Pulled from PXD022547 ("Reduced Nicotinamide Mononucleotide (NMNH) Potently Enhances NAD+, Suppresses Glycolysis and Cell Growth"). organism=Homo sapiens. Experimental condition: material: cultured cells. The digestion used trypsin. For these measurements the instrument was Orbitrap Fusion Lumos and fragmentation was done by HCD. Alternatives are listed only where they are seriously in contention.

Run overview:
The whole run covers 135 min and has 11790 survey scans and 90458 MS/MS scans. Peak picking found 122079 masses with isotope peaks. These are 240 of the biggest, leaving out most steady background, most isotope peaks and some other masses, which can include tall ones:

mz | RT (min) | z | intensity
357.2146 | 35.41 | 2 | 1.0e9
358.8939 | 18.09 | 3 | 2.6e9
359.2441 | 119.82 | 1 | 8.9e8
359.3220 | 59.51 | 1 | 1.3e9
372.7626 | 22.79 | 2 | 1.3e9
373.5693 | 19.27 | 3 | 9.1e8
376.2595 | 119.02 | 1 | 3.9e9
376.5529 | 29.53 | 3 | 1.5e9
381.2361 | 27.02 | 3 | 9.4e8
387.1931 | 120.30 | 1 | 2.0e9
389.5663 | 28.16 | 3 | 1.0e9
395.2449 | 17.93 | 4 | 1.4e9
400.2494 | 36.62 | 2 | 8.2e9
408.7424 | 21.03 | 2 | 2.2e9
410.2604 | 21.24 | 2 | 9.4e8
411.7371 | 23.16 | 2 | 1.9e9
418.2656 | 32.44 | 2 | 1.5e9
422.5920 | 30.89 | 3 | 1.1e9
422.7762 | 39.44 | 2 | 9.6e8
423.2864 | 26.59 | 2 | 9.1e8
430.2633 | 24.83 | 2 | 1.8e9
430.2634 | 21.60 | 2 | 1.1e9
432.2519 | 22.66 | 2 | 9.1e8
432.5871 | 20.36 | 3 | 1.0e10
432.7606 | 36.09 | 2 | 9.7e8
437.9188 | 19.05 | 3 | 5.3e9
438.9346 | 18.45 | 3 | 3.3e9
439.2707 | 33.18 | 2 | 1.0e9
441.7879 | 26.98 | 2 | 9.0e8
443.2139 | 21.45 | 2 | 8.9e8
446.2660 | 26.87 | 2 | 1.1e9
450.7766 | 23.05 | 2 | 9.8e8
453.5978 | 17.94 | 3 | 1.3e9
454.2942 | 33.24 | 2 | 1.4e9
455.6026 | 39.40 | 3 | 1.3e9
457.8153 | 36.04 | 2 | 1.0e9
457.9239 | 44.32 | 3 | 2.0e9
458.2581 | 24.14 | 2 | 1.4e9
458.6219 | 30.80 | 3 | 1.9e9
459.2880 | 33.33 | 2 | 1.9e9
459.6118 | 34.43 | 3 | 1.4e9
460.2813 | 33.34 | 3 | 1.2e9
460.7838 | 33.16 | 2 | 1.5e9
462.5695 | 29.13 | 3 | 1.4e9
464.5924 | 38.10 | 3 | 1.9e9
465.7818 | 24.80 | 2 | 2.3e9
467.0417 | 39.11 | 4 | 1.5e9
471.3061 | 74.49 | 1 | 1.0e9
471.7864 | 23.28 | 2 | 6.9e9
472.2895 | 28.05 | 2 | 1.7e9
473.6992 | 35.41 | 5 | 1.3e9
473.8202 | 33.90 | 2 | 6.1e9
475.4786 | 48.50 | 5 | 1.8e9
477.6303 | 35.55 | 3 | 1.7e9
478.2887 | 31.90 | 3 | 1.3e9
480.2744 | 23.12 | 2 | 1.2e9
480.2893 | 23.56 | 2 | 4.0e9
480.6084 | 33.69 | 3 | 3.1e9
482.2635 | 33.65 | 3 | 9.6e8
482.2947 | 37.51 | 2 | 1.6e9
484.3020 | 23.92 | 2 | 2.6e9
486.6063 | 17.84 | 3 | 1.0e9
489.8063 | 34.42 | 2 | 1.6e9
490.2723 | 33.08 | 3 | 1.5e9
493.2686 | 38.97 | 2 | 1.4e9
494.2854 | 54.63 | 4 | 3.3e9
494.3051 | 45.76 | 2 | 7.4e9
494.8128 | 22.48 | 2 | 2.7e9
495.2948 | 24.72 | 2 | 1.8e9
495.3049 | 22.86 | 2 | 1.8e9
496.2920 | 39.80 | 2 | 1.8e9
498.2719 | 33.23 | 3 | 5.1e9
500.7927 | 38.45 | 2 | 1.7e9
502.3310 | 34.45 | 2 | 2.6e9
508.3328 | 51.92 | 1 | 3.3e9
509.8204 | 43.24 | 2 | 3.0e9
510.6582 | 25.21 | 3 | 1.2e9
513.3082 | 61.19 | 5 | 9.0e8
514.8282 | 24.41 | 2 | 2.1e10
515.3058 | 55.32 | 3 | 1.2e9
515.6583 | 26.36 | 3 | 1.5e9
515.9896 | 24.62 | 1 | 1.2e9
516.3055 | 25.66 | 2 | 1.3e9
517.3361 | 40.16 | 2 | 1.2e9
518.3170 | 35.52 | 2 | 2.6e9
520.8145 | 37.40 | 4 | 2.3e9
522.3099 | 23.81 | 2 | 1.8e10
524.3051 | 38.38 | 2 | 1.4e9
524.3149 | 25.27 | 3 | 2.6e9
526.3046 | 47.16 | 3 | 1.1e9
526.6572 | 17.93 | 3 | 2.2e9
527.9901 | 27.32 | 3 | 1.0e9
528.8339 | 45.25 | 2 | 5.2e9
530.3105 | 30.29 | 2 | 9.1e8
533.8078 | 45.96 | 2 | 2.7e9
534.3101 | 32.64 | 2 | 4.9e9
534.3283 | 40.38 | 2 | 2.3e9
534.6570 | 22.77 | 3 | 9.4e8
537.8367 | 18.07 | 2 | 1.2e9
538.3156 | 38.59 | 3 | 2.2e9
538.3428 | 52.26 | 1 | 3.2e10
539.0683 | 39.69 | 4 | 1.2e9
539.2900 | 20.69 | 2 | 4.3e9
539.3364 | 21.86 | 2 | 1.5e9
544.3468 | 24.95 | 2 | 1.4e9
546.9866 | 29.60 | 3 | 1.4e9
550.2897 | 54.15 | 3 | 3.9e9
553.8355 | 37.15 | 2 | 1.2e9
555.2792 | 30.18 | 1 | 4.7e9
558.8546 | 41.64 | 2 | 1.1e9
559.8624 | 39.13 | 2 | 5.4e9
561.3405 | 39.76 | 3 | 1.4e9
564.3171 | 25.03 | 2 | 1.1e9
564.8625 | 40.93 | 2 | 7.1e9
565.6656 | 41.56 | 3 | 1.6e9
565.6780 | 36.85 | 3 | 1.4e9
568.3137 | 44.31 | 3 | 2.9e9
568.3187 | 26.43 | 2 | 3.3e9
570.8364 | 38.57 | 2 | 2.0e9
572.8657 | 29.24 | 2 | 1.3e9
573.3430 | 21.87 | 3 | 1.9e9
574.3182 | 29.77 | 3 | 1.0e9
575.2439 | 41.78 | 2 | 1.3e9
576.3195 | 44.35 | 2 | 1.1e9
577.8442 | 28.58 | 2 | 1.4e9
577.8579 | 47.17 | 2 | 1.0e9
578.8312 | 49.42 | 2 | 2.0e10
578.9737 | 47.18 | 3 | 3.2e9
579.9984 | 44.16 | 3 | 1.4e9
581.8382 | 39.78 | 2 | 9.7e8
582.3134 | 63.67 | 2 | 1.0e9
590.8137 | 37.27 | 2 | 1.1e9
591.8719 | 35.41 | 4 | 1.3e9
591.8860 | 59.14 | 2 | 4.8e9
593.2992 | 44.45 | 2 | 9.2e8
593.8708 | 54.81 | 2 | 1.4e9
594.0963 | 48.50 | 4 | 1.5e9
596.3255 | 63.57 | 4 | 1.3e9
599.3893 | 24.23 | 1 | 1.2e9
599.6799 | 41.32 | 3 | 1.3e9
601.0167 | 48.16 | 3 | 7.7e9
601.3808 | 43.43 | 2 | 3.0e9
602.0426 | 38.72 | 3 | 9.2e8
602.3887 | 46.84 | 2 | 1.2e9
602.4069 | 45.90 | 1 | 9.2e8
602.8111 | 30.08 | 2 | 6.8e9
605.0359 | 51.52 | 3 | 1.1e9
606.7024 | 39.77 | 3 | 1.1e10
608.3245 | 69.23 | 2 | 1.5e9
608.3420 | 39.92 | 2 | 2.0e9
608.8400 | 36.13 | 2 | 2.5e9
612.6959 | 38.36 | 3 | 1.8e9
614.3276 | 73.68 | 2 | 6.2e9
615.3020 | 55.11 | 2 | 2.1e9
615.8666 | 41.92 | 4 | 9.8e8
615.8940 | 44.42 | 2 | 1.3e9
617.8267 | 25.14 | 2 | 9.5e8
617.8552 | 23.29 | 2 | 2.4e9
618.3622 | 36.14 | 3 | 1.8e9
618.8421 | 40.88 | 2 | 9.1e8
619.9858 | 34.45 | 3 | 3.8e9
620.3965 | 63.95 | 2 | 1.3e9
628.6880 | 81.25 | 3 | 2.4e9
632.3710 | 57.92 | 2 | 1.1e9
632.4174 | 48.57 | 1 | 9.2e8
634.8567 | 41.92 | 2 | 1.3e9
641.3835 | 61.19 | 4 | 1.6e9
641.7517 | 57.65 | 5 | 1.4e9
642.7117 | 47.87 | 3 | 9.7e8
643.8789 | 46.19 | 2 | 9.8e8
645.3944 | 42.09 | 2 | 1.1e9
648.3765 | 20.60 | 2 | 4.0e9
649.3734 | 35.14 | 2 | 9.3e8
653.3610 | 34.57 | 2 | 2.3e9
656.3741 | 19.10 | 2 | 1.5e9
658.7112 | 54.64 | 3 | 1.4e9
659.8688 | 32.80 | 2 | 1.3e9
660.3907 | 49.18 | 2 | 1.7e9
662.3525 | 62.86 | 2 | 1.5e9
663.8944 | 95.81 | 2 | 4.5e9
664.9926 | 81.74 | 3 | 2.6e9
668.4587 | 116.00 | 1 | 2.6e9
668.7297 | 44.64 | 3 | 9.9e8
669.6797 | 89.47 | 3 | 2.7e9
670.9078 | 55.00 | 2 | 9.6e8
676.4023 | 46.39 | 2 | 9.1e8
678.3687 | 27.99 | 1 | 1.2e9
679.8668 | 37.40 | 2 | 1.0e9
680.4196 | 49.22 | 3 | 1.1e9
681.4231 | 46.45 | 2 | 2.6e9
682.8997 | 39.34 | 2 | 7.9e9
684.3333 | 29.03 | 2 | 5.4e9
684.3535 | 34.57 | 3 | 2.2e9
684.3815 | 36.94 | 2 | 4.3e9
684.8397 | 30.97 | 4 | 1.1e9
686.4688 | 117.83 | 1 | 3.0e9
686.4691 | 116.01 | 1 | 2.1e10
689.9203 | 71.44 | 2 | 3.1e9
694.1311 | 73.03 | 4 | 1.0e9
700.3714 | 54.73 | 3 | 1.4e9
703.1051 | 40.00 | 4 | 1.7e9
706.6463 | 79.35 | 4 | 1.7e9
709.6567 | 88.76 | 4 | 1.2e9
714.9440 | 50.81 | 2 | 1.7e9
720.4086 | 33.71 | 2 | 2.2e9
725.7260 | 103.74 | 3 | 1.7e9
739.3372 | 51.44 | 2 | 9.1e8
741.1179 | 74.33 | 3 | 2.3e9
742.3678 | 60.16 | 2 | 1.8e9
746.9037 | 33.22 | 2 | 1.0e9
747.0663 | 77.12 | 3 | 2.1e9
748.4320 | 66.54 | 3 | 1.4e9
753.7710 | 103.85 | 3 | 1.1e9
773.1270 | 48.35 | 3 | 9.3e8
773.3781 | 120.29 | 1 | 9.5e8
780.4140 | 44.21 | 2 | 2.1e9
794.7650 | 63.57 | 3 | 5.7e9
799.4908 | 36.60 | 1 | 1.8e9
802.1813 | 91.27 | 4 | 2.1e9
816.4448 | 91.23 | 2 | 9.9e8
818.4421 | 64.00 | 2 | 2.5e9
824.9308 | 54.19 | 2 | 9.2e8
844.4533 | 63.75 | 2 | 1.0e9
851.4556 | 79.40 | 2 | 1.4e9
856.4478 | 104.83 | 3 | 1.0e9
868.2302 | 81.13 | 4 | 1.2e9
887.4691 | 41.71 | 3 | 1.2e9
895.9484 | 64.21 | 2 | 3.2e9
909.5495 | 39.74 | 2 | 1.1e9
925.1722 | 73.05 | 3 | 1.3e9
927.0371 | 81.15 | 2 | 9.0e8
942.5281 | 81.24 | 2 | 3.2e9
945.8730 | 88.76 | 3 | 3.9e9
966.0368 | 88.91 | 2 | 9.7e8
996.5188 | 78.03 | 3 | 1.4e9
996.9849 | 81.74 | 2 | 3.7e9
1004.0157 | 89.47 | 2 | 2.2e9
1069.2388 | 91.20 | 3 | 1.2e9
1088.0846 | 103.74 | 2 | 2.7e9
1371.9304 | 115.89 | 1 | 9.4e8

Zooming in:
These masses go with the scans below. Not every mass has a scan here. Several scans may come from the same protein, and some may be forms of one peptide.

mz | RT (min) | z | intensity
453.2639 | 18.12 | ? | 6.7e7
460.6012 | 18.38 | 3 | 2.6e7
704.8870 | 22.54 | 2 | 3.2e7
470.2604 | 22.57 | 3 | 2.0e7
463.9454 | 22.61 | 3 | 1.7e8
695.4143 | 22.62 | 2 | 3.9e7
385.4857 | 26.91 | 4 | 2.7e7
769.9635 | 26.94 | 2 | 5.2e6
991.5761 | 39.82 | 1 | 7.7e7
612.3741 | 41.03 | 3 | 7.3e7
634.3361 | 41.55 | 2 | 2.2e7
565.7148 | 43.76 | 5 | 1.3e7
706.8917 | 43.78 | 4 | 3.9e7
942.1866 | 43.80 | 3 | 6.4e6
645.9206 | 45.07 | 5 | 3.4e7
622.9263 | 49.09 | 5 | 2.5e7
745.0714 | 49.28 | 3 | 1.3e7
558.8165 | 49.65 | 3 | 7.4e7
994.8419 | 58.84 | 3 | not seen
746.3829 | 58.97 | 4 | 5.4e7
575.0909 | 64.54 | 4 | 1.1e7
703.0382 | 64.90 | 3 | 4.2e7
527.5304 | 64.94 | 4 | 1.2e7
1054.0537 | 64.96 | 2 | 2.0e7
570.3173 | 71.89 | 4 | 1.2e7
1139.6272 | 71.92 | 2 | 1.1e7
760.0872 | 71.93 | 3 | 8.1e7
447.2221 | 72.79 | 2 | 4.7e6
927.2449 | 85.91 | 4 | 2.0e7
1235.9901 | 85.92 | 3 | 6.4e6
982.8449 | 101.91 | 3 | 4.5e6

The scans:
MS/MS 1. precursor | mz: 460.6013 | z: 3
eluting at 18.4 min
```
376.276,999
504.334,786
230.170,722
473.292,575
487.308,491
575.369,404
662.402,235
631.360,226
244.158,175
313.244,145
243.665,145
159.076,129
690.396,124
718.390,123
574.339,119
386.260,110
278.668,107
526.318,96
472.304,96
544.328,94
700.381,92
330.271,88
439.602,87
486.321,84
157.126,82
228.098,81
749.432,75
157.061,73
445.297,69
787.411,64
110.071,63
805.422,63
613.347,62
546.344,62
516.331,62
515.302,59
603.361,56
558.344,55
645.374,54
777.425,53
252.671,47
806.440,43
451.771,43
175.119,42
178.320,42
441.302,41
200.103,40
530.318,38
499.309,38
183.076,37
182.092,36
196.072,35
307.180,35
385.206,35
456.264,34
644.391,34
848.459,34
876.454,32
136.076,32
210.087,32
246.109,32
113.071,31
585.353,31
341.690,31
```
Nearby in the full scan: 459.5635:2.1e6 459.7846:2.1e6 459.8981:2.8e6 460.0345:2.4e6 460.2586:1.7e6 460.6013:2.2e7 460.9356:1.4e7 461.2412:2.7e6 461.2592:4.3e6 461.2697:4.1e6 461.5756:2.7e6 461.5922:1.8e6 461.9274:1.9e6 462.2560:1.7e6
Marked peaks:
y1	376.276
y2	504.334
intact tag	230.170
b2	473.292
y2-NH3	487.308
y3	575.369
y4	662.402
b4	631.360
y2-NH3++	244.158
internal-TG	159.076
parent++	690.396
b5	718.390
b3	574.339
b3-H2O++	278.668
b5-H2O	700.381
y2-H2O	486.321
internal-TGS-H2O	228.098
y5	749.432
a2	445.297
b6-H2O	787.411
b6	805.422
b4-H2O	613.347
a3	546.344
internal-K(tmt)TG	516.331
a4	603.361
y3-NH3	558.344
y4-NH3	645.374
a6	777.425
y2++	252.671
internal-AQ	200.103
b4-H2O++	307.180
b2-NH3	456.264
y4-H2O	644.391
b7	876.454
internal-TGS	246.109
Peptide candidates:
1) DK(tmt)TGSSAQK(tmt) (99%)

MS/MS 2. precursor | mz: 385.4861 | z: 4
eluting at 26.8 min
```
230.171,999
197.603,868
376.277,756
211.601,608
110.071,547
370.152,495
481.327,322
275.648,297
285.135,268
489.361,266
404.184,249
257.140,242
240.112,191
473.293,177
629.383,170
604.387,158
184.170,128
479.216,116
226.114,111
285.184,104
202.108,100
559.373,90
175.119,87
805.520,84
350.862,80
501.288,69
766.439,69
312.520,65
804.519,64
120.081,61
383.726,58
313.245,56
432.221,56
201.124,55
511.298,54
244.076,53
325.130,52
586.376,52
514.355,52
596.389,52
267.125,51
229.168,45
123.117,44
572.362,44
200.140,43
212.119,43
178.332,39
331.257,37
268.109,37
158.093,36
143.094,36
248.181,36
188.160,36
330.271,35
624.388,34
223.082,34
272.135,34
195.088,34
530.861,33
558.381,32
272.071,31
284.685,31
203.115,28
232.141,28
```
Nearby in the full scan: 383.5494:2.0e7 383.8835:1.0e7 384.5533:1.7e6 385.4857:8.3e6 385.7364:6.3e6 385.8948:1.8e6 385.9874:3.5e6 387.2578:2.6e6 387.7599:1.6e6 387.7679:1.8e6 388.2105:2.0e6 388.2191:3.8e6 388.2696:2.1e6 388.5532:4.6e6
Marked peaks:
intact tag	230.171
y1	376.277
b3++	211.601
Imm-H	110.071
y4++	481.327
b2	285.135
y2	489.361
b3-H2O	404.184
a2	257.140
b4++	240.112
internal-K(tmt)D	473.293
internal-GVK(tmt)D	629.383
y3	604.387
b4	479.216
y6++	559.373
b7+++	350.862
b6+++	312.520
Imm-F	120.081
y3-H2O	586.376
internal-GVK(tmt)	514.355
b2-H2O	267.125
internal-VK(tmt)D	572.362
internal-HG	195.088
y5++	530.861
Peptide candidates:
1) HFHGVK(tmt)DIK(tmt) (99%)

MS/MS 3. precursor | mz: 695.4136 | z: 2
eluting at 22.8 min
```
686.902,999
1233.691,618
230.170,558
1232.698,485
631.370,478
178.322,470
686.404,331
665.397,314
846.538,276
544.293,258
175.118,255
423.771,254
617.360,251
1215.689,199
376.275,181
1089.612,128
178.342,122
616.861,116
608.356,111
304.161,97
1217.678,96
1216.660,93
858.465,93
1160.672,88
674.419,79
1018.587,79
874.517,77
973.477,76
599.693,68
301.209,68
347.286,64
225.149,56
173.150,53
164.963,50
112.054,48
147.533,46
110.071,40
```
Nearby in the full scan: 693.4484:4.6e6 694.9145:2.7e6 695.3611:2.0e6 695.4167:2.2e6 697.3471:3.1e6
Marked peaks:
parent-NH3++	686.902
intact tag	230.170
parent-H2O++	686.404
y5	846.538
b4	544.293
y1	175.118
y5++	423.771
b8	1215.689
y8	1089.612
b8++	608.356
b7	858.465
y7	1018.587
b1	301.209
Peptide candidates:
1) (tmt)-AAGDSNLK(tmt)R (95%)

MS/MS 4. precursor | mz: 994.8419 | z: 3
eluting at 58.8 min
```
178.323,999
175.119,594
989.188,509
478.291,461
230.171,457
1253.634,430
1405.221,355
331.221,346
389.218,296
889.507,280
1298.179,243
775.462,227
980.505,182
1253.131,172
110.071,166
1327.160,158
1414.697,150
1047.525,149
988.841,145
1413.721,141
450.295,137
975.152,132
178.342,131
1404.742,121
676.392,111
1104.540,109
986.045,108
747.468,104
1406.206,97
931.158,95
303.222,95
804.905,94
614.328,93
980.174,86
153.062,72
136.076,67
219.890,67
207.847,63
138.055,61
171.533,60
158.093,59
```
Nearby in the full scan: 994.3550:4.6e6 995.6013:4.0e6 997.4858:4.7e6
Marked peaks:
y1	175.119
parent-NH3+++	989.188
b2	478.291
intact tag	230.171
y24++ 13C	1253.634
b1	331.221
y3	389.218
b6	889.507
b5	775.462
y24++	1253.131
Imm-H	110.071
y20++	1047.525
parent-H2O+++	988.841
a2	450.295
b4	676.392
y21++	1104.540
a5	747.468
a1	303.222
y15++	804.905
y1-NH3	158.093
Peptide candidates:
1) (tmt)-TFPTVNPTTGEVIGHVAEGDRADVDR (90%)

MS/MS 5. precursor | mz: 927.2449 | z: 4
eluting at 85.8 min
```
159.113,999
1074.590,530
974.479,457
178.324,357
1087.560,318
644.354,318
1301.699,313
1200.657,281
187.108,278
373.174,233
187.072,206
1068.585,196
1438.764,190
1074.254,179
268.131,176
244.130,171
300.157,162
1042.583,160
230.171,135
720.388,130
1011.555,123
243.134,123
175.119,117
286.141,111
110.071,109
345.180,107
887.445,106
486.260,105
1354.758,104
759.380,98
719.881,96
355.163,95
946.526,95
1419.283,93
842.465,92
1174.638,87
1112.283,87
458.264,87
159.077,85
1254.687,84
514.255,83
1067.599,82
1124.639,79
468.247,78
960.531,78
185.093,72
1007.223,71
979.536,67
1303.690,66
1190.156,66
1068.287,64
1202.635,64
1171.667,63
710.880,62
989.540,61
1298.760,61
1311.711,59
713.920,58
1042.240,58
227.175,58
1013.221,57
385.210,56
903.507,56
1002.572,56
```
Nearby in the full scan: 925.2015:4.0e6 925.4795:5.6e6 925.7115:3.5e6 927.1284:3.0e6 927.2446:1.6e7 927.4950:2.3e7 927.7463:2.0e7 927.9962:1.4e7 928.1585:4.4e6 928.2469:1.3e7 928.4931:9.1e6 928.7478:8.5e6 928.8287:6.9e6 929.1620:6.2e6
Marked peaks:
a2	159.113
y27+++ 13C	1074.590
y9	974.479
y10	1087.560
y6	644.354
y12	1301.699
y11	1200.657
b2	187.108
b4	373.174
internal-GE	187.072
y13	1438.764
y27+++	1074.254
internal-VGE-H2O	268.131
b3	244.130
internal-GEL	300.157
intact tag	230.171
y13++ 13C	720.388
internal-EL	243.134
y1	175.119
internal-VGE	286.141
Imm-H	110.071
a4	345.180
y8	887.445
b5	486.260
y7	759.380
y13++	719.881
b4-H2O	355.163
a5	458.264
internal-GE-CO	159.077
internal-PSTVE	514.255
b5-H2O	468.247
internal-PS	185.093
y19++	1190.156
y13-H2O++	710.880
internal-PSTV	385.210
Peptide candidates:
1) SVGELPSTVESLQK(tmt)VQEQVHTLLSQDQAQAAR (90%)

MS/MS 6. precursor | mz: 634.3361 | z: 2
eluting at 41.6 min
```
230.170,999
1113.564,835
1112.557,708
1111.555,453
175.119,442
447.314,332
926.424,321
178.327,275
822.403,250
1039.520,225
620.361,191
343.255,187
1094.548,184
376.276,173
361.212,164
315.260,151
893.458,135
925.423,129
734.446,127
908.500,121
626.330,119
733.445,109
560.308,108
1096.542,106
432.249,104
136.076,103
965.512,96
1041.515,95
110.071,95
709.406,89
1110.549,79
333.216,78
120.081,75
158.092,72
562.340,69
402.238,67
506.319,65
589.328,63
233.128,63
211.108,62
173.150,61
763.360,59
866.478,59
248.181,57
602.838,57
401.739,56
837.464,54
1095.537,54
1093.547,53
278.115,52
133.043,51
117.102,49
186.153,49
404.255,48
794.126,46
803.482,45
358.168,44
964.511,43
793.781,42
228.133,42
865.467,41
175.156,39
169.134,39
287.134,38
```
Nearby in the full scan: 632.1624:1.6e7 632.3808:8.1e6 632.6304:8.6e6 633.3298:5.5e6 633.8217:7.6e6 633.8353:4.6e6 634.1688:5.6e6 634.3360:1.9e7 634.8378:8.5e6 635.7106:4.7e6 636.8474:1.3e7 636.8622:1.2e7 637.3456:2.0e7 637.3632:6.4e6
Marked peaks:
intact tag	230.170
y1	175.119
b3	620.361
b1	343.255
a1	315.260
y7	925.423
b4	733.445
Imm-Y	136.076
y1-NH3	158.092
b2	506.319
b7	1093.547
Imm-C(cam)	133.043
b6	964.511
y2-NH3	287.134
Peptide candidates:
1) (tmt)-IYNLC(cam)AER (99%)
Probable second peptide in the scan: (tmt)-MAQFDAK(tmt)/2 at m/z 634.86, with y1 376.276, b2 432.249, y2 447.314, b3 560.308, y3 562.340, y4 709.406, b5 822.403, y5 837.464, y6 908.500

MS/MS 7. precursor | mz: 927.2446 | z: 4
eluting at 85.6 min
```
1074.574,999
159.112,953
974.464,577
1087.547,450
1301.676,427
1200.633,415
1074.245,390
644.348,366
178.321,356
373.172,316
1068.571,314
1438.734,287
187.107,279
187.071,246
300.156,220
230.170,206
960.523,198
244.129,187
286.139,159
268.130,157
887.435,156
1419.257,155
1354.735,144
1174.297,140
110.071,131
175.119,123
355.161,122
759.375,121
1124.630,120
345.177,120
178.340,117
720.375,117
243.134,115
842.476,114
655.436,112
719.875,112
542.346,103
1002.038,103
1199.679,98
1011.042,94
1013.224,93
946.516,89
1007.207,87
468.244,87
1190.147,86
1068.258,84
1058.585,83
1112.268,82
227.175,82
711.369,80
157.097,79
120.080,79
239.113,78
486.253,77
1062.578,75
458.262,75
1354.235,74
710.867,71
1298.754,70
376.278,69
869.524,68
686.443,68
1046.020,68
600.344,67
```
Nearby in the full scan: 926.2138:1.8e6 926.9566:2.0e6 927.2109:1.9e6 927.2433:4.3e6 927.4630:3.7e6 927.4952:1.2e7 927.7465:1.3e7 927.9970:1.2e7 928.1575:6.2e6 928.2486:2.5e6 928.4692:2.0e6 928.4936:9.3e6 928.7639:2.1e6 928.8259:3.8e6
Same precursor as scan 5 and at about the same time. Shared peaks include scan 5's y9, y10, y11, y12, y13, y13++, y19++ and y27+++.
Marked peaks:
y27+++ 13C	1074.574
a2	159.112
y9	974.464
y10	1087.547
y12	1301.676
y11	1200.633
y27+++	1074.245
y6	644.348
b4	373.172
y13	1438.734
b2	187.107
internal-GE	187.071
internal-GEL	300.156
intact tag	230.170
b3	244.129
internal-VGE	286.139
internal-VGE-H2O	268.130
y8	887.435
y22++ 13C	1354.735
Imm-H	110.071
y1	175.119
b4-H2O	355.161
y7	759.375
a4	345.177
y13++ 13C	720.375
internal-EL	243.134
y13++	719.875
b5-H2O	468.244
y19++	1190.147
internal-LL	227.175
y13-H2O++ 13C	711.369
internal-VG	157.097
internal-HT	239.113
b5	486.253
a5	458.262
y22++	1354.235
y13-H2O++	710.867
internal-SLQK(tmt)	686.443
Peptide candidates:
1) SVGELPSTVESLQK(tmt)VQEQVHTLLSQDQAQAAR (90%)

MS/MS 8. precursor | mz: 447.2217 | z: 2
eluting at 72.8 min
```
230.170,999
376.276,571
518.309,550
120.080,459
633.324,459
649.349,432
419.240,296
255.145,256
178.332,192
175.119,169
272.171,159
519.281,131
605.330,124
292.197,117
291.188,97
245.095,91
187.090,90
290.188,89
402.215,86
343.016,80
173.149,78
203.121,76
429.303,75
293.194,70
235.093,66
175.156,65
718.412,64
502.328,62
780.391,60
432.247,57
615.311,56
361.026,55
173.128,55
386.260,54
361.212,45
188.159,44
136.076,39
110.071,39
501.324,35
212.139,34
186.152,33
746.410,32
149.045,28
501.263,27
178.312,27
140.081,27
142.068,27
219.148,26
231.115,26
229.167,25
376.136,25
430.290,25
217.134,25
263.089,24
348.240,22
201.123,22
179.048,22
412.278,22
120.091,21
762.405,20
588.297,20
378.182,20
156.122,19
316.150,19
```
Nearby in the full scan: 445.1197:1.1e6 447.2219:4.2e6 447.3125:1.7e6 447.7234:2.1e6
Marked peaks:
y4	518.309
Imm-F	120.080
y5	649.349
y3	419.240
y2-NH3	255.145
y1	175.119
y2	272.171
b2	245.095
y3-NH3	402.215
y6	780.391
b3	376.136
internal-MVF	378.182
Peptide candidates:
1) (ac)-AMMVFPR (99%)

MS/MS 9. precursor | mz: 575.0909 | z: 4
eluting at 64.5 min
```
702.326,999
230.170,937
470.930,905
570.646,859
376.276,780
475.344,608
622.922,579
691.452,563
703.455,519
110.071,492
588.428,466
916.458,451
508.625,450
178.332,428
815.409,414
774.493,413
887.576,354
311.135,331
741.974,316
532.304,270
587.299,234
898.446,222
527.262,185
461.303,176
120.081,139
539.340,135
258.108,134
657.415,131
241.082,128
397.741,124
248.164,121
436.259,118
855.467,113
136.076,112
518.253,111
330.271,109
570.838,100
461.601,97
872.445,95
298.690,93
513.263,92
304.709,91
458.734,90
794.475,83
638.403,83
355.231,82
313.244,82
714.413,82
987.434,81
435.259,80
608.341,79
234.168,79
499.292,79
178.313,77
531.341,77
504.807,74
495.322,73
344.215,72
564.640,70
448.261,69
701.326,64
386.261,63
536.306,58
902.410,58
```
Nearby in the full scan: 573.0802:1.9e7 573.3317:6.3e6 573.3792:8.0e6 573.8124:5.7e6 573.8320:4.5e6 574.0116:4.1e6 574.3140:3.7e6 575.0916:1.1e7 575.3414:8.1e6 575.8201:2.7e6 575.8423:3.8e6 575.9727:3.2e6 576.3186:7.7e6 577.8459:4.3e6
Marked peaks:
b4	702.326
intact tag	230.170
b8+++	470.930
b11+++	570.646
y1	376.276
y2	475.344
y7++	622.922
y8++	691.452
y4	703.455
Imm-H	110.071
y3	588.428
b6	916.458
b9+++	508.625
b5	815.409
y5	774.493
y6	887.576
y9++	741.974
b10+++	532.304
b3	587.299
b6-H2O	898.446
b7++	527.262
y8+++	461.303
internal-K(tmt)LAD	657.415
b11++	855.467
b7-H2O++	518.253
parent-NH3++++	570.838
b12+++	608.341
internal-HK(tmt)	495.322
b1	344.215
Peptide candidates:
1) (tmt)-NQDDLTHK(tmt)LADIVK(tmt) (99%)

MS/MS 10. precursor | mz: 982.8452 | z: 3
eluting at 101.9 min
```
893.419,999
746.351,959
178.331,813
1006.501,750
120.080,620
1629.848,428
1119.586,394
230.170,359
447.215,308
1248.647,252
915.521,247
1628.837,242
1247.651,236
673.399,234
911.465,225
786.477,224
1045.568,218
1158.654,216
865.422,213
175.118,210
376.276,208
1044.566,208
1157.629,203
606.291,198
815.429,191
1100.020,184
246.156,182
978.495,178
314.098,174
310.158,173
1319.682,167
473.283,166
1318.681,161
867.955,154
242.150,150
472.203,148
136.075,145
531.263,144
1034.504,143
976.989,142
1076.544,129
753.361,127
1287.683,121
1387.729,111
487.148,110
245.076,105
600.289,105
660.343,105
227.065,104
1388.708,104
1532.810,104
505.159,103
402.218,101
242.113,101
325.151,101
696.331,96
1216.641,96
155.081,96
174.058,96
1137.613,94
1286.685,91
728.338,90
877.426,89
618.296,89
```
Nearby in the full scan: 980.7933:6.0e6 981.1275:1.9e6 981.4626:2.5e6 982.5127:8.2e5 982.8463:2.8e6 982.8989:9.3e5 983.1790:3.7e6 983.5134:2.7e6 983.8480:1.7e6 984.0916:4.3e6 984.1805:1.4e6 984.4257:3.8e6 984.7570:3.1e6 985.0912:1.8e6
Marked peaks:
b6	893.419
b5	746.351
b7	1006.501
Imm-F	120.080
y15 13C	1629.848
b8	1119.586
intact tag	230.170
b9 13C	1248.647
y8	915.521
y15	1628.837
b9	1247.651
y6	673.399
y7	786.477
y9 13C	1045.568
a6	865.422
y1	175.118
y9	1044.566
y2	246.156
b10 13C	1319.682
y4	473.283
b10	1318.681
internal-LQ	242.150
internal-PGSTE	472.203
b3	531.263
y11 13C	1287.683
y12	1387.729
internal-DE	245.076
b4-H2O	600.289
internal-DE-H2O	227.065
b2	402.218
internal-PGS	242.113
internal-PG	155.081
y11	1286.685
b5-H2O	728.338
b4	618.296
Peptide candidates:
1) (tmt)-GDESQFLLQAPGSTELEELTVQVAR (99%)

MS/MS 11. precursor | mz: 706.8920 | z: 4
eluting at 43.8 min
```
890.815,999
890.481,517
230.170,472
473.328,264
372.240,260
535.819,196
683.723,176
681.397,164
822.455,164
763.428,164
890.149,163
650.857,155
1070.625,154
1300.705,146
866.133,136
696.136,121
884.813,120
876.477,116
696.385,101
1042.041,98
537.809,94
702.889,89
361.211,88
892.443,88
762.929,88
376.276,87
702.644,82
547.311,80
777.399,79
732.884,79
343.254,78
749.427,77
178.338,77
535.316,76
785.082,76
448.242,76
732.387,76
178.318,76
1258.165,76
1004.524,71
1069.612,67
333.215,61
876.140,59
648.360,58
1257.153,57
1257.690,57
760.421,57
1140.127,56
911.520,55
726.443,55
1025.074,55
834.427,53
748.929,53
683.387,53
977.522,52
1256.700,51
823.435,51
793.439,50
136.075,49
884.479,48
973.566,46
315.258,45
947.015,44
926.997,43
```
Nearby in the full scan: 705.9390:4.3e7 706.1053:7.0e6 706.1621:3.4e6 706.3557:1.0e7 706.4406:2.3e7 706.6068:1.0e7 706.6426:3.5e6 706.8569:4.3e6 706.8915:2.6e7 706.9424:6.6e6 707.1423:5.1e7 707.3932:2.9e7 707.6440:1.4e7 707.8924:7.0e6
Marked peaks:
intact tag	230.170
y2	473.328
y5++	372.240
b9++	681.397
y10++	650.857
y10	1300.705
y8++	537.809
b1	361.211
b10++	762.929
y1	376.276
b3	547.311
b5	777.399
y11++ 13C	732.884
b2	448.242
y11++	732.387
b8	1004.524
a1	333.215
b4	648.360
y5-NH3	726.443
b6	834.427
y15+++	683.387
Imm-Y	136.075
y7	973.566
Peptide candidates:
1) (tmt)-MSVTEGGIK(tmt)YPETTEGGRPK(tmt) (99%)

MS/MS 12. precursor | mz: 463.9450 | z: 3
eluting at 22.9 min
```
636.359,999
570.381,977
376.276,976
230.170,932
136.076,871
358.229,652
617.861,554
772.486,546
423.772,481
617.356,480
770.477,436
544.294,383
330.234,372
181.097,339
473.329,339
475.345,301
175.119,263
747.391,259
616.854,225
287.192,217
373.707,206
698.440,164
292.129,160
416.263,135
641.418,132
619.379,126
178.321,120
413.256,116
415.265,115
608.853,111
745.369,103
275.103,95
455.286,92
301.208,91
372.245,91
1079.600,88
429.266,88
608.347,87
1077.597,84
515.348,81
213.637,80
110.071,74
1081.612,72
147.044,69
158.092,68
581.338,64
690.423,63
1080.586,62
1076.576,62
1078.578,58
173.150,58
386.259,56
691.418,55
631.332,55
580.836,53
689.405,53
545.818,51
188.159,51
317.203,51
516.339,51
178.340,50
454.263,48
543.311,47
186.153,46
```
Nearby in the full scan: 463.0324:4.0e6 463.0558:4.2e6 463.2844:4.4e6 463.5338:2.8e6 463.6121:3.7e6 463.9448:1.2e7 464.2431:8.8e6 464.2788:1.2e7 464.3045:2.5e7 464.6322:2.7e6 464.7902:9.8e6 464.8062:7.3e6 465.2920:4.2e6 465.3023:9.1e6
Same neutral mass as scan 3, in a different charge state and at about the same time. The peaks in common include scan 3's b1, b4, y1 and y5++.
Marked peaks:
intact tag	230.170
y5++	423.772
b4	544.294
y1	175.119
b6	745.369
b1	301.208
b2	372.245
b3	429.266
y2-NH3	515.348
y1-NH3	158.092
b5	631.332
Peptide candidates:
1) (tmt)-AAGDSNLK(tmt)R (90%)

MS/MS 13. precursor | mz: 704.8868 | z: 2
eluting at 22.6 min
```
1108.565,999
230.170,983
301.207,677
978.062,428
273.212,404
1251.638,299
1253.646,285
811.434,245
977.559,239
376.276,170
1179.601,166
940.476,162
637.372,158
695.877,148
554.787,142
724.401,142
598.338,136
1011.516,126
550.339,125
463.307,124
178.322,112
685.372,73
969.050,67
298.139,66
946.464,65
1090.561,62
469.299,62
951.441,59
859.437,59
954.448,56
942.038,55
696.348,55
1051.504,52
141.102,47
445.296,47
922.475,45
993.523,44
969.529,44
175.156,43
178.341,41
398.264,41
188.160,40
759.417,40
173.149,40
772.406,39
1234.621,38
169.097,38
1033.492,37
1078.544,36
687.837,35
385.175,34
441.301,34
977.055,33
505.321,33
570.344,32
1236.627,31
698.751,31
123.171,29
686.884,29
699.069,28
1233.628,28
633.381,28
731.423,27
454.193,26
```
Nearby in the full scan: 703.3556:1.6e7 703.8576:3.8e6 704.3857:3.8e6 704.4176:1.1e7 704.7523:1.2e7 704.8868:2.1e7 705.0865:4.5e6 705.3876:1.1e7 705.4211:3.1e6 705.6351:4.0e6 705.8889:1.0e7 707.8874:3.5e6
Marked peaks:
y9	1108.565
intact tag	230.170
b1	301.207
a1	273.212
y6	811.434
y1	376.276
y7	940.476
y4	637.372
parent-H2O++	695.877
y9++	554.787
y5	724.401
b4	598.338
y8	1011.516
y3	550.339
y2	463.307
b5	685.372
internal-PAE	298.139
b8	946.464
y9-H2O	1090.561
b3	469.299
b7	859.437
internal-PA-CO	141.102
y2-H2O	445.296
y7-H2O	922.475
b2	398.264
b6	772.406
internal-PA	169.097
b9	1033.492
a3	441.301
a4	570.344
Peptide candidates:
1) (tmt)-APAESSSSSK(tmt) (99%)

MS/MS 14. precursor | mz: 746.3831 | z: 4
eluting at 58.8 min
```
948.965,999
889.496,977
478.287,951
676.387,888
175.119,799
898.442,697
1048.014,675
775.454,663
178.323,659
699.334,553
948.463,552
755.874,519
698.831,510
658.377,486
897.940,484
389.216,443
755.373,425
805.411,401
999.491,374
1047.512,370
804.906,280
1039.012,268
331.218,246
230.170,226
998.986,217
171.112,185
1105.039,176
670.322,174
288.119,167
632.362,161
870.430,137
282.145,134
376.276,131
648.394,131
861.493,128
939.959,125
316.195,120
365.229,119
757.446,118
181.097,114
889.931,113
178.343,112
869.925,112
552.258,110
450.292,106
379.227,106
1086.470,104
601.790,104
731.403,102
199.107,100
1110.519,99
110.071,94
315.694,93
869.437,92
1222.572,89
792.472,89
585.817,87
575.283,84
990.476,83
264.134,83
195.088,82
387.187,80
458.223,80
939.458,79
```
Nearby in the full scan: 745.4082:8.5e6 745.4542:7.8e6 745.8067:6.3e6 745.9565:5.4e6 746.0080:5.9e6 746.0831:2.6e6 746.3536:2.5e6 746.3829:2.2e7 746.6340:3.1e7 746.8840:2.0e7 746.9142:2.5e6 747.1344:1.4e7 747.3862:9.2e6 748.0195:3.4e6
Same neutral mass as scan 4, in a different charge state and at about the same time. The peaks in common include scan 4's b2, b4, b5, b6, y1, y3, y15++ and y20++.
Marked peaks:
y18++ 13C	948.965
b6	889.496
b2	478.287
b4	676.387
y1	175.119
y17++ 13C	898.442
y20++ 13C	1048.014
b5	775.454
y13++ 13C	699.334
y18++	948.463
y14++ 13C	755.874
y13++	698.831
b4-H2O	658.377
y17++	897.940
y3	389.216
y14++	755.373
y15++ 13C	805.411
y19++ 13C	999.491
y20++	1047.512
y15++	804.906
b1	331.218
intact tag	230.170
y19++	998.986
internal-IG	171.112
y12++	670.322
internal-TGE	288.119
a4	648.394
y18-NH3++	939.959
b5-H2O	757.446
internal-PT-H2O	181.097
y10++	552.258
a2	450.292
y10-NH3	1086.470
y11++	601.790
internal-PT	199.107
Imm-H	110.071
y16++	869.437
y5	575.283
y19-NH3++	990.476
internal-GH	195.088
internal-TGEV	387.187
y18-H2O++	939.458
Peptide candidates:
1) (tmt)-TFPTVNPTTGEVIGHVAEGDRADVDR (99%)

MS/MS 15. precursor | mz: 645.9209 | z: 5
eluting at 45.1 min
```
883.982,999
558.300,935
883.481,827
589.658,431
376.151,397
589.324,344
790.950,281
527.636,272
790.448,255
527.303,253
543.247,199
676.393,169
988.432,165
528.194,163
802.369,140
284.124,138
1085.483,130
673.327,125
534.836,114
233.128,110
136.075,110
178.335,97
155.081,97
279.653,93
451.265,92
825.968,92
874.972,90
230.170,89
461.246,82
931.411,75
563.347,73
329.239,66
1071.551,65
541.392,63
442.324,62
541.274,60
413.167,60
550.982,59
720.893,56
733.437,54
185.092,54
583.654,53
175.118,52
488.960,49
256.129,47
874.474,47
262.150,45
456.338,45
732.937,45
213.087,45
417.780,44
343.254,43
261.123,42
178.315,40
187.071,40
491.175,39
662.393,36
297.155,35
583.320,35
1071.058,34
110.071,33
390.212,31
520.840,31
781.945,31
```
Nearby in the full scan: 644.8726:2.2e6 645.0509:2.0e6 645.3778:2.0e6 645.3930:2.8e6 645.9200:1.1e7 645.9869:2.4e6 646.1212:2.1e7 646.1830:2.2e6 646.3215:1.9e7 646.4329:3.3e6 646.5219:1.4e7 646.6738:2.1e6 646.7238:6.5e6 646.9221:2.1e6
Marked peaks:
b14++ 13C	883.982
y5	558.300
b14++	883.481
b14+++ 13C	589.658
internal-DPY	376.151
b14+++	589.324
b12++ 13C	790.950
b12+++ 13C	527.636
b12++	790.448
b12+++	527.303
y10++	543.247
b10++	676.393
y9	988.432
internal-PGEED	528.194
y7	802.369
internal-GPE	284.124
y10	1085.483
y6	673.327
b7++	534.836
internal-PY-CO	233.128
Imm-Y	136.075
internal-GP	155.081
y5++	279.653
b10+++	451.265
b13++	825.968
b14-NH3++	874.972
intact tag	230.170
y4	461.246
y8	931.411
b8++	563.347
b1	329.239
b17++ 13C	1071.551
b3	541.392
b2	442.324
y5-NH3	541.274
internal-PGEE	413.167
b13+++	550.982
b11++ 13C	733.437
internal-DP-CO	185.092
y1	175.118
b11+++	488.960
b14-H2O++	874.474
y2	262.150
b11++	732.937
internal-DP	213.087
b5++	417.780
internal-PY	261.123
internal-DA	187.071
internal-DPYD	491.175
internal-PAQ	297.155
b17++	1071.058
Imm-H	110.071
y3	390.212
Peptide candidates:
1) (tmt)-VLVHRPHGPELDADPYDPGEEDPAQSR (99%)

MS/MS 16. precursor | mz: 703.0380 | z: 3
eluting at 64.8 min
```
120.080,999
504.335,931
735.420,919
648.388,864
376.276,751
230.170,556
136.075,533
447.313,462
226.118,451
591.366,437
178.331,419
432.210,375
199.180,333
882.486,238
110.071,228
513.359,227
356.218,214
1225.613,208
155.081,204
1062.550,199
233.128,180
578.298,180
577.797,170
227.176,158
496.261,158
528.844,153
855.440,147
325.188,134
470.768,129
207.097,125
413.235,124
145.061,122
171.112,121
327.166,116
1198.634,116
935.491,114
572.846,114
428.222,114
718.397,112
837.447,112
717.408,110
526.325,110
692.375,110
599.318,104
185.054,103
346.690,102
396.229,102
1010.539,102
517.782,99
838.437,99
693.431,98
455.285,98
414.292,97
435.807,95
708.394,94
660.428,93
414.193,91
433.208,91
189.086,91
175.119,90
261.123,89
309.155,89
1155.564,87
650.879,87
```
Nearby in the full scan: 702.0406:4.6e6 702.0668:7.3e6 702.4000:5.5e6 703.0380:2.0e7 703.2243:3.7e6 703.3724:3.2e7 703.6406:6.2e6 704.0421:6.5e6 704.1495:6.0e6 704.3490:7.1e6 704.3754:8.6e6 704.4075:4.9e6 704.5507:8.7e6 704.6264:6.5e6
Marked peaks:
Imm-F	120.080
y3	504.335
y6	735.420
y5	648.388
y1	376.276
intact tag	230.170
Imm-Y	136.075
y2	447.313
y4	591.366
y7	882.486
Imm-H	110.071
b12	1225.613
a2	233.128
b11++ 13C	578.298
b11++	577.797
b8	855.440
internal-SG	145.061
internal-GI	171.112
b8++	428.222
y6-NH3	718.397
y6-H2O	717.408
y9	1010.539
b2	261.123
Peptide candidates:
1) YPSLSLHGIEGAFSGSGAK(tmt) (99%)

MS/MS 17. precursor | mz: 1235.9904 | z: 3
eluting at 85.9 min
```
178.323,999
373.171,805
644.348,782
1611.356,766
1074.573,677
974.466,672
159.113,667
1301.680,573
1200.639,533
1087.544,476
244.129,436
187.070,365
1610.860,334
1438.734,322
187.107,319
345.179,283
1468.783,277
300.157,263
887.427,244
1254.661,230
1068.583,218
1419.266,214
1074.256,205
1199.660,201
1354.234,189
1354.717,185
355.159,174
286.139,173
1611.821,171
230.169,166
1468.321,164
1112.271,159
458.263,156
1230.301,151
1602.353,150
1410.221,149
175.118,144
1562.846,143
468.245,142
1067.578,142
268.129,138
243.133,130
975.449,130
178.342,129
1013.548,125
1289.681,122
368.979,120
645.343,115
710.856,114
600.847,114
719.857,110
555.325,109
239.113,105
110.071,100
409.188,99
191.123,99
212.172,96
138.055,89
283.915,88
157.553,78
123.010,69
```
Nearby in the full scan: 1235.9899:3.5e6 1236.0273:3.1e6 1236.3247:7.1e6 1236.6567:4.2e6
The same neutral mass as scan 7, at another charge and at about the same time. Shared peaks include scan 7's y6, y8, y9, y10, y11, y12, y13 and y22++.
Marked peaks:
b4	373.171
y6	644.348
y27++ 13C	1611.356
y9	974.466
a2	159.113
y12	1301.680
y11	1200.639
y10	1087.544
b3	244.129
internal-GE	187.070
y27++	1610.860
y13	1438.734
b2	187.107
a4	345.179
internal-GEL	300.157
y8	887.427
y22++	1354.234
b4-H2O	355.159
internal-VGE	286.139
intact tag	230.169
parent-NH3+++	1230.301
y27-NH3++	1602.353
y1	175.118
b5-H2O	468.245
internal-VGE-H2O	268.129
internal-EL	243.133
y13-H2O++	710.856
internal-HT	239.113
Imm-H	110.071
Peptide candidates:
1) SVGELPSTVESLQK(tmt)VQEQVHTLLSQDQAQAAR (90%)

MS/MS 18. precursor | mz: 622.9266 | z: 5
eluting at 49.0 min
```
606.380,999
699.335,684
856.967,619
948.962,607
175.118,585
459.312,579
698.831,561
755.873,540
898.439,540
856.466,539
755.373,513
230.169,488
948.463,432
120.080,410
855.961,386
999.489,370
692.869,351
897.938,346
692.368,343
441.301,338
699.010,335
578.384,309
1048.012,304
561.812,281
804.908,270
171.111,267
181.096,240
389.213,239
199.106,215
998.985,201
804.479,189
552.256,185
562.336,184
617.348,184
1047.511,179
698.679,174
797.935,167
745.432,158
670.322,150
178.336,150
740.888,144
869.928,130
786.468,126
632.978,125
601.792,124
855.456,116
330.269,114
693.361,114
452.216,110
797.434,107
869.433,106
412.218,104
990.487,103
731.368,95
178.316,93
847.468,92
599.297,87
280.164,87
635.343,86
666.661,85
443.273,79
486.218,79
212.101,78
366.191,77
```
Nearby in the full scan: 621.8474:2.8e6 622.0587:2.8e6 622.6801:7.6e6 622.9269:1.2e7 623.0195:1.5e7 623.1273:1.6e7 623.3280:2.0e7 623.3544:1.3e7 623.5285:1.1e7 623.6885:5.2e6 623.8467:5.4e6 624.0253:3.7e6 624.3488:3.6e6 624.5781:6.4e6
Relative to scan 4, the neutral mass is about 128.09 Da heavier. Recurring here: scan 4's y1, y3, y15++ and y20++. Moved by the same mass: that scan's b1 to 459.312 (b2 here), b2 to 606.380 (b3 here), b4 to 804.479 (b5 here).
Marked peaks:
b3	606.380
y13++ 13C	699.335
y18++ 13C	948.962
y1	175.118
b2	459.312
y13++	698.831
y14++ 13C	755.873
y17++ 13C	898.439
y14++	755.373
intact tag	230.169
y18++	948.463
Imm-F	120.080
y19++ 13C	999.489
y17++	897.938
b2-H2O	441.301
y20+++ 13C	699.010
a3	578.384
y20++ 13C	1048.012
y15++	804.908
internal-IG	171.111
internal-PT-H2O	181.096
y3	389.213
internal-PT	199.106
y19++	998.985
b5	804.479
y10++	552.256
y20++	1047.511
y20+++	698.679
y12++	670.322
y16++ 13C	869.928
b5-H2O	786.468
y11++	601.792
a1	330.269
y8++	452.216
y16++	869.433
internal-PTVN	412.218
b6-H2O++	443.273
internal-PTTGE	486.218
internal-NP	212.101
y6++	366.191
Peptide candidates:
1) K(tmt)TFPTVNPTTGEVIGHVAEGDRADVDR (99%)

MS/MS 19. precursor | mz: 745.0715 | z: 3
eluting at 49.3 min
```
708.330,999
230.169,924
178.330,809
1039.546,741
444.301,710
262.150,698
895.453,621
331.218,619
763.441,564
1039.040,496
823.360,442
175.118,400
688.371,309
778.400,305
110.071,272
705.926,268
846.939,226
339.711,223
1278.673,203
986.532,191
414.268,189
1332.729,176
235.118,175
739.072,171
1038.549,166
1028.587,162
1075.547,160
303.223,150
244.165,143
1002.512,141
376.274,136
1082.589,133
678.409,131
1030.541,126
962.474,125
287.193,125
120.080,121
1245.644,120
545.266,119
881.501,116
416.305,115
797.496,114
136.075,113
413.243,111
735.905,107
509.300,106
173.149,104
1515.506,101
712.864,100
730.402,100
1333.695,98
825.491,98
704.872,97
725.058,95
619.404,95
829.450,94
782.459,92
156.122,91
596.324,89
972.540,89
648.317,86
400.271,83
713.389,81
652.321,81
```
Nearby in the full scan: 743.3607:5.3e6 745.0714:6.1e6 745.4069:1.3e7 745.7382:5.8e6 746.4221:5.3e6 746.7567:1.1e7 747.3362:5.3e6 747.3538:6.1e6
Marked peaks:
y6	708.330
intact tag	230.169
b2	444.301
y2	262.150
y13++	895.453
b1	331.218
b9++	763.441
y7	823.360
y1	175.118
y11++	778.400
Imm-H	110.071
b8++	705.926
y12++	846.939
b4++	339.711
b13++	986.532
internal-PH	235.118
parent-H2O+++	739.072
a1	303.223
b4	678.409
Imm-F	120.080
y5	545.266
a2	416.305
Imm-Y	136.075
b5++	413.243
b5	825.491
y10++	704.872
y9++	648.317
Peptide candidates:
1) (tmt)-TLPHFIK(tmt)DDYGPESR (99%)

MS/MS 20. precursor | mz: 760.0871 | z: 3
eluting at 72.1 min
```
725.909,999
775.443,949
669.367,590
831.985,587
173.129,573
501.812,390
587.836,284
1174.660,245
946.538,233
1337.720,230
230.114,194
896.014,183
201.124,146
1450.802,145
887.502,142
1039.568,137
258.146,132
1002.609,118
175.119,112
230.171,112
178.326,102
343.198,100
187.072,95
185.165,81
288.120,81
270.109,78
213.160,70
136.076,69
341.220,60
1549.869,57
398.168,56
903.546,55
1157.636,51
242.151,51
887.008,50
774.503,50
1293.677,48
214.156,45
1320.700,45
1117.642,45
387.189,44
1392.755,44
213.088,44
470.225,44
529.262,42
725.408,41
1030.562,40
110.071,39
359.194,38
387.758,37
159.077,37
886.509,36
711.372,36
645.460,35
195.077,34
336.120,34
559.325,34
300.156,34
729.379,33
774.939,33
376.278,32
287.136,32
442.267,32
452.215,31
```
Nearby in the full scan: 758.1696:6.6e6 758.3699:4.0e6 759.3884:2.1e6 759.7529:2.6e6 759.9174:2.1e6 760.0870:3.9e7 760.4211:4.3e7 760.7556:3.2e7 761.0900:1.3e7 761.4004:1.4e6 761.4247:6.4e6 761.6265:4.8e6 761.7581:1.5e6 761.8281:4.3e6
Marked peaks:
y10++	725.909
y11++	775.443
y9++	669.367
y12++	831.985
a2	173.129
y6++	501.812
y8++	587.836
y8	1174.660
y14++	946.538
y9	1337.720
internal-TQ	230.114
y13++	896.014
b2	201.124
y10	1450.802
y13-NH3++	887.502
y16++	1039.568
b3	258.146
y6	1002.609
y1	175.119
intact tag	230.171
internal-TQL	343.198
internal-GE	187.072
internal-LV-CO	185.165
internal-GET	288.120
internal-GET-H2O	270.109
internal-LV	213.160
Imm-Y	136.076
internal-QLV	341.220
y11	1549.869
y5	903.546
y8-NH3	1157.636
internal-QL	242.151
y13-H2O++	887.008
y4	774.503
internal-QL-CO	214.156
y9-NH3	1320.700
y7	1117.642
b4	387.189
b5-H2O	470.225
y16-H2O++	1030.562
a4	359.194
y4++	387.758
internal-GE-CO	159.077
b7-H2O	711.372
y3	645.460
internal-YGD	336.120
y7++	559.325
internal-LGE	300.156
b7	729.379
internal-TQLV	442.267
Peptide candidates:
1) SLGETQLVLYGDVEELK(tmt)R (99%)

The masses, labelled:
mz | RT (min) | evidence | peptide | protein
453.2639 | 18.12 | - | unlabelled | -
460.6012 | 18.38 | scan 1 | DK(tmt)TGSSAQK(tmt) | POLR2A
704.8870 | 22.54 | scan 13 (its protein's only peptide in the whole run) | (tmt)-APAESSSSSK(tmt) | POLD3 (rests on one peptide)
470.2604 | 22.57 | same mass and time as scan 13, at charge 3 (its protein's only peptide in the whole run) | (tmt)-APAESSSSSK(tmt) | POLD3 (rests on one peptide)
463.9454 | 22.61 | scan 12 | (tmt)-AAGDSNLK(tmt)R | ALDH1B1
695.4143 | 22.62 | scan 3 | (tmt)-AAGDSNLK(tmt)R | ALDH1B1
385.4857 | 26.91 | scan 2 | HFHGVK(tmt)DIK(tmt) | CFAP298
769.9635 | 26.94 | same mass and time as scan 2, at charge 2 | HFHGVK(tmt)DIK(tmt) | CFAP298
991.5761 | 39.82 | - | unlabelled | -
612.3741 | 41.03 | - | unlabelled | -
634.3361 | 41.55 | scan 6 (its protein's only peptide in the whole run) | (tmt)-IYNLC(cam)AER | PTEN (rests on one peptide)
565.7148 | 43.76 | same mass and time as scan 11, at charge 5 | (tmt)-MSVTEGGIK(tmt)YPETTEGGRPK(tmt) | POLR2A
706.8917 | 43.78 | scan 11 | (tmt)-MSVTEGGIK(tmt)YPETTEGGRPK(tmt) | POLR2A
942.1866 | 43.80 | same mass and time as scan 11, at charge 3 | (tmt)-MSVTEGGIK(tmt)YPETTEGGRPK(tmt) | POLR2A
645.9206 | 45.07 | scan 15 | (tmt)-VLVHRPHGPELDADPYDPGEEDPAQSR | NOC4L
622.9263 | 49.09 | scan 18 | K(tmt)TFPTVNPTTGEVIGHVAEGDRADVDR | ALDH1B1
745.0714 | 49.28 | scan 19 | (tmt)-TLPHFIK(tmt)DDYGPESR | POLR2A
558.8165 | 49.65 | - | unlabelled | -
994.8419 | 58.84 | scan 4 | (tmt)-TFPTVNPTTGEVIGHVAEGDRADVDR | ALDH1B1
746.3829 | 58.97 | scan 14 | (tmt)-TFPTVNPTTGEVIGHVAEGDRADVDR | ALDH1B1
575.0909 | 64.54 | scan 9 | (tmt)-NQDDLTHK(tmt)LADIVK(tmt) | POLR2A
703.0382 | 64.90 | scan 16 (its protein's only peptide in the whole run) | YPSLSLHGIEGAFSGSGAK(tmt) | CNDP2 (rests on one peptide)
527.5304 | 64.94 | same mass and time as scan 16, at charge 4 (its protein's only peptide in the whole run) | YPSLSLHGIEGAFSGSGAK(tmt) | CNDP2 (rests on one peptide)
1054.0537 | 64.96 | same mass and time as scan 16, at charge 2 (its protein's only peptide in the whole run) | YPSLSLHGIEGAFSGSGAK(tmt) | CNDP2 (rests on one peptide)
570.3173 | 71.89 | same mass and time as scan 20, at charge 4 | SLGETQLVLYGDVEELK(tmt)R | CKAP4
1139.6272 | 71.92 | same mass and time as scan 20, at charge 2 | SLGETQLVLYGDVEELK(tmt)R | CKAP4
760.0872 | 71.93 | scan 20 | SLGETQLVLYGDVEELK(tmt)R | CKAP4
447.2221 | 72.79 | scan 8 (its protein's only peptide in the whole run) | (ac)-AMMVFPR | KLC2 (rests on one peptide)
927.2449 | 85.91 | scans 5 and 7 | SVGELPSTVESLQK(tmt)VQEQVHTLLSQDQAQAAR | CKAP4
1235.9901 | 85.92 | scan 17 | SVGELPSTVESLQK(tmt)VQEQVHTLLSQDQAQAAR | CKAP4
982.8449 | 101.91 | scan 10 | (tmt)-GDESQFLLQAPGSTELEELTVQVAR | CFAP298

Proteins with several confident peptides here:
- Scans 1, 9, 11 and 19: 4 peptides of DNA-directed RNA polymerase II subunit RPB1 (POLR2A, P24928). These scans cover residues 34-53, 272-285, 750-758 and 806-820 of its 1970 residues.
- Scans 2 and 10: 2 peptides of Cilia- and flagella-associated protein 298 (CFAP298, P57076). These scans cover residues 9-33 and 278-286 of its 290 residues.
- Scans 3, 4, 12, 14 and 18: 3 peptides of Aldehyde dehydrogenase X, mitochondrial (ALDH1B1, P30837). These scans cover residues 52-78 and 273-281 of its 517 residues.
- Scans 5, 7, 17 and 20: 2 peptides of Cytoskeleton-associated protein 4 (CKAP4, Q07065). These scans cover residues 474-523 of its 602 residues.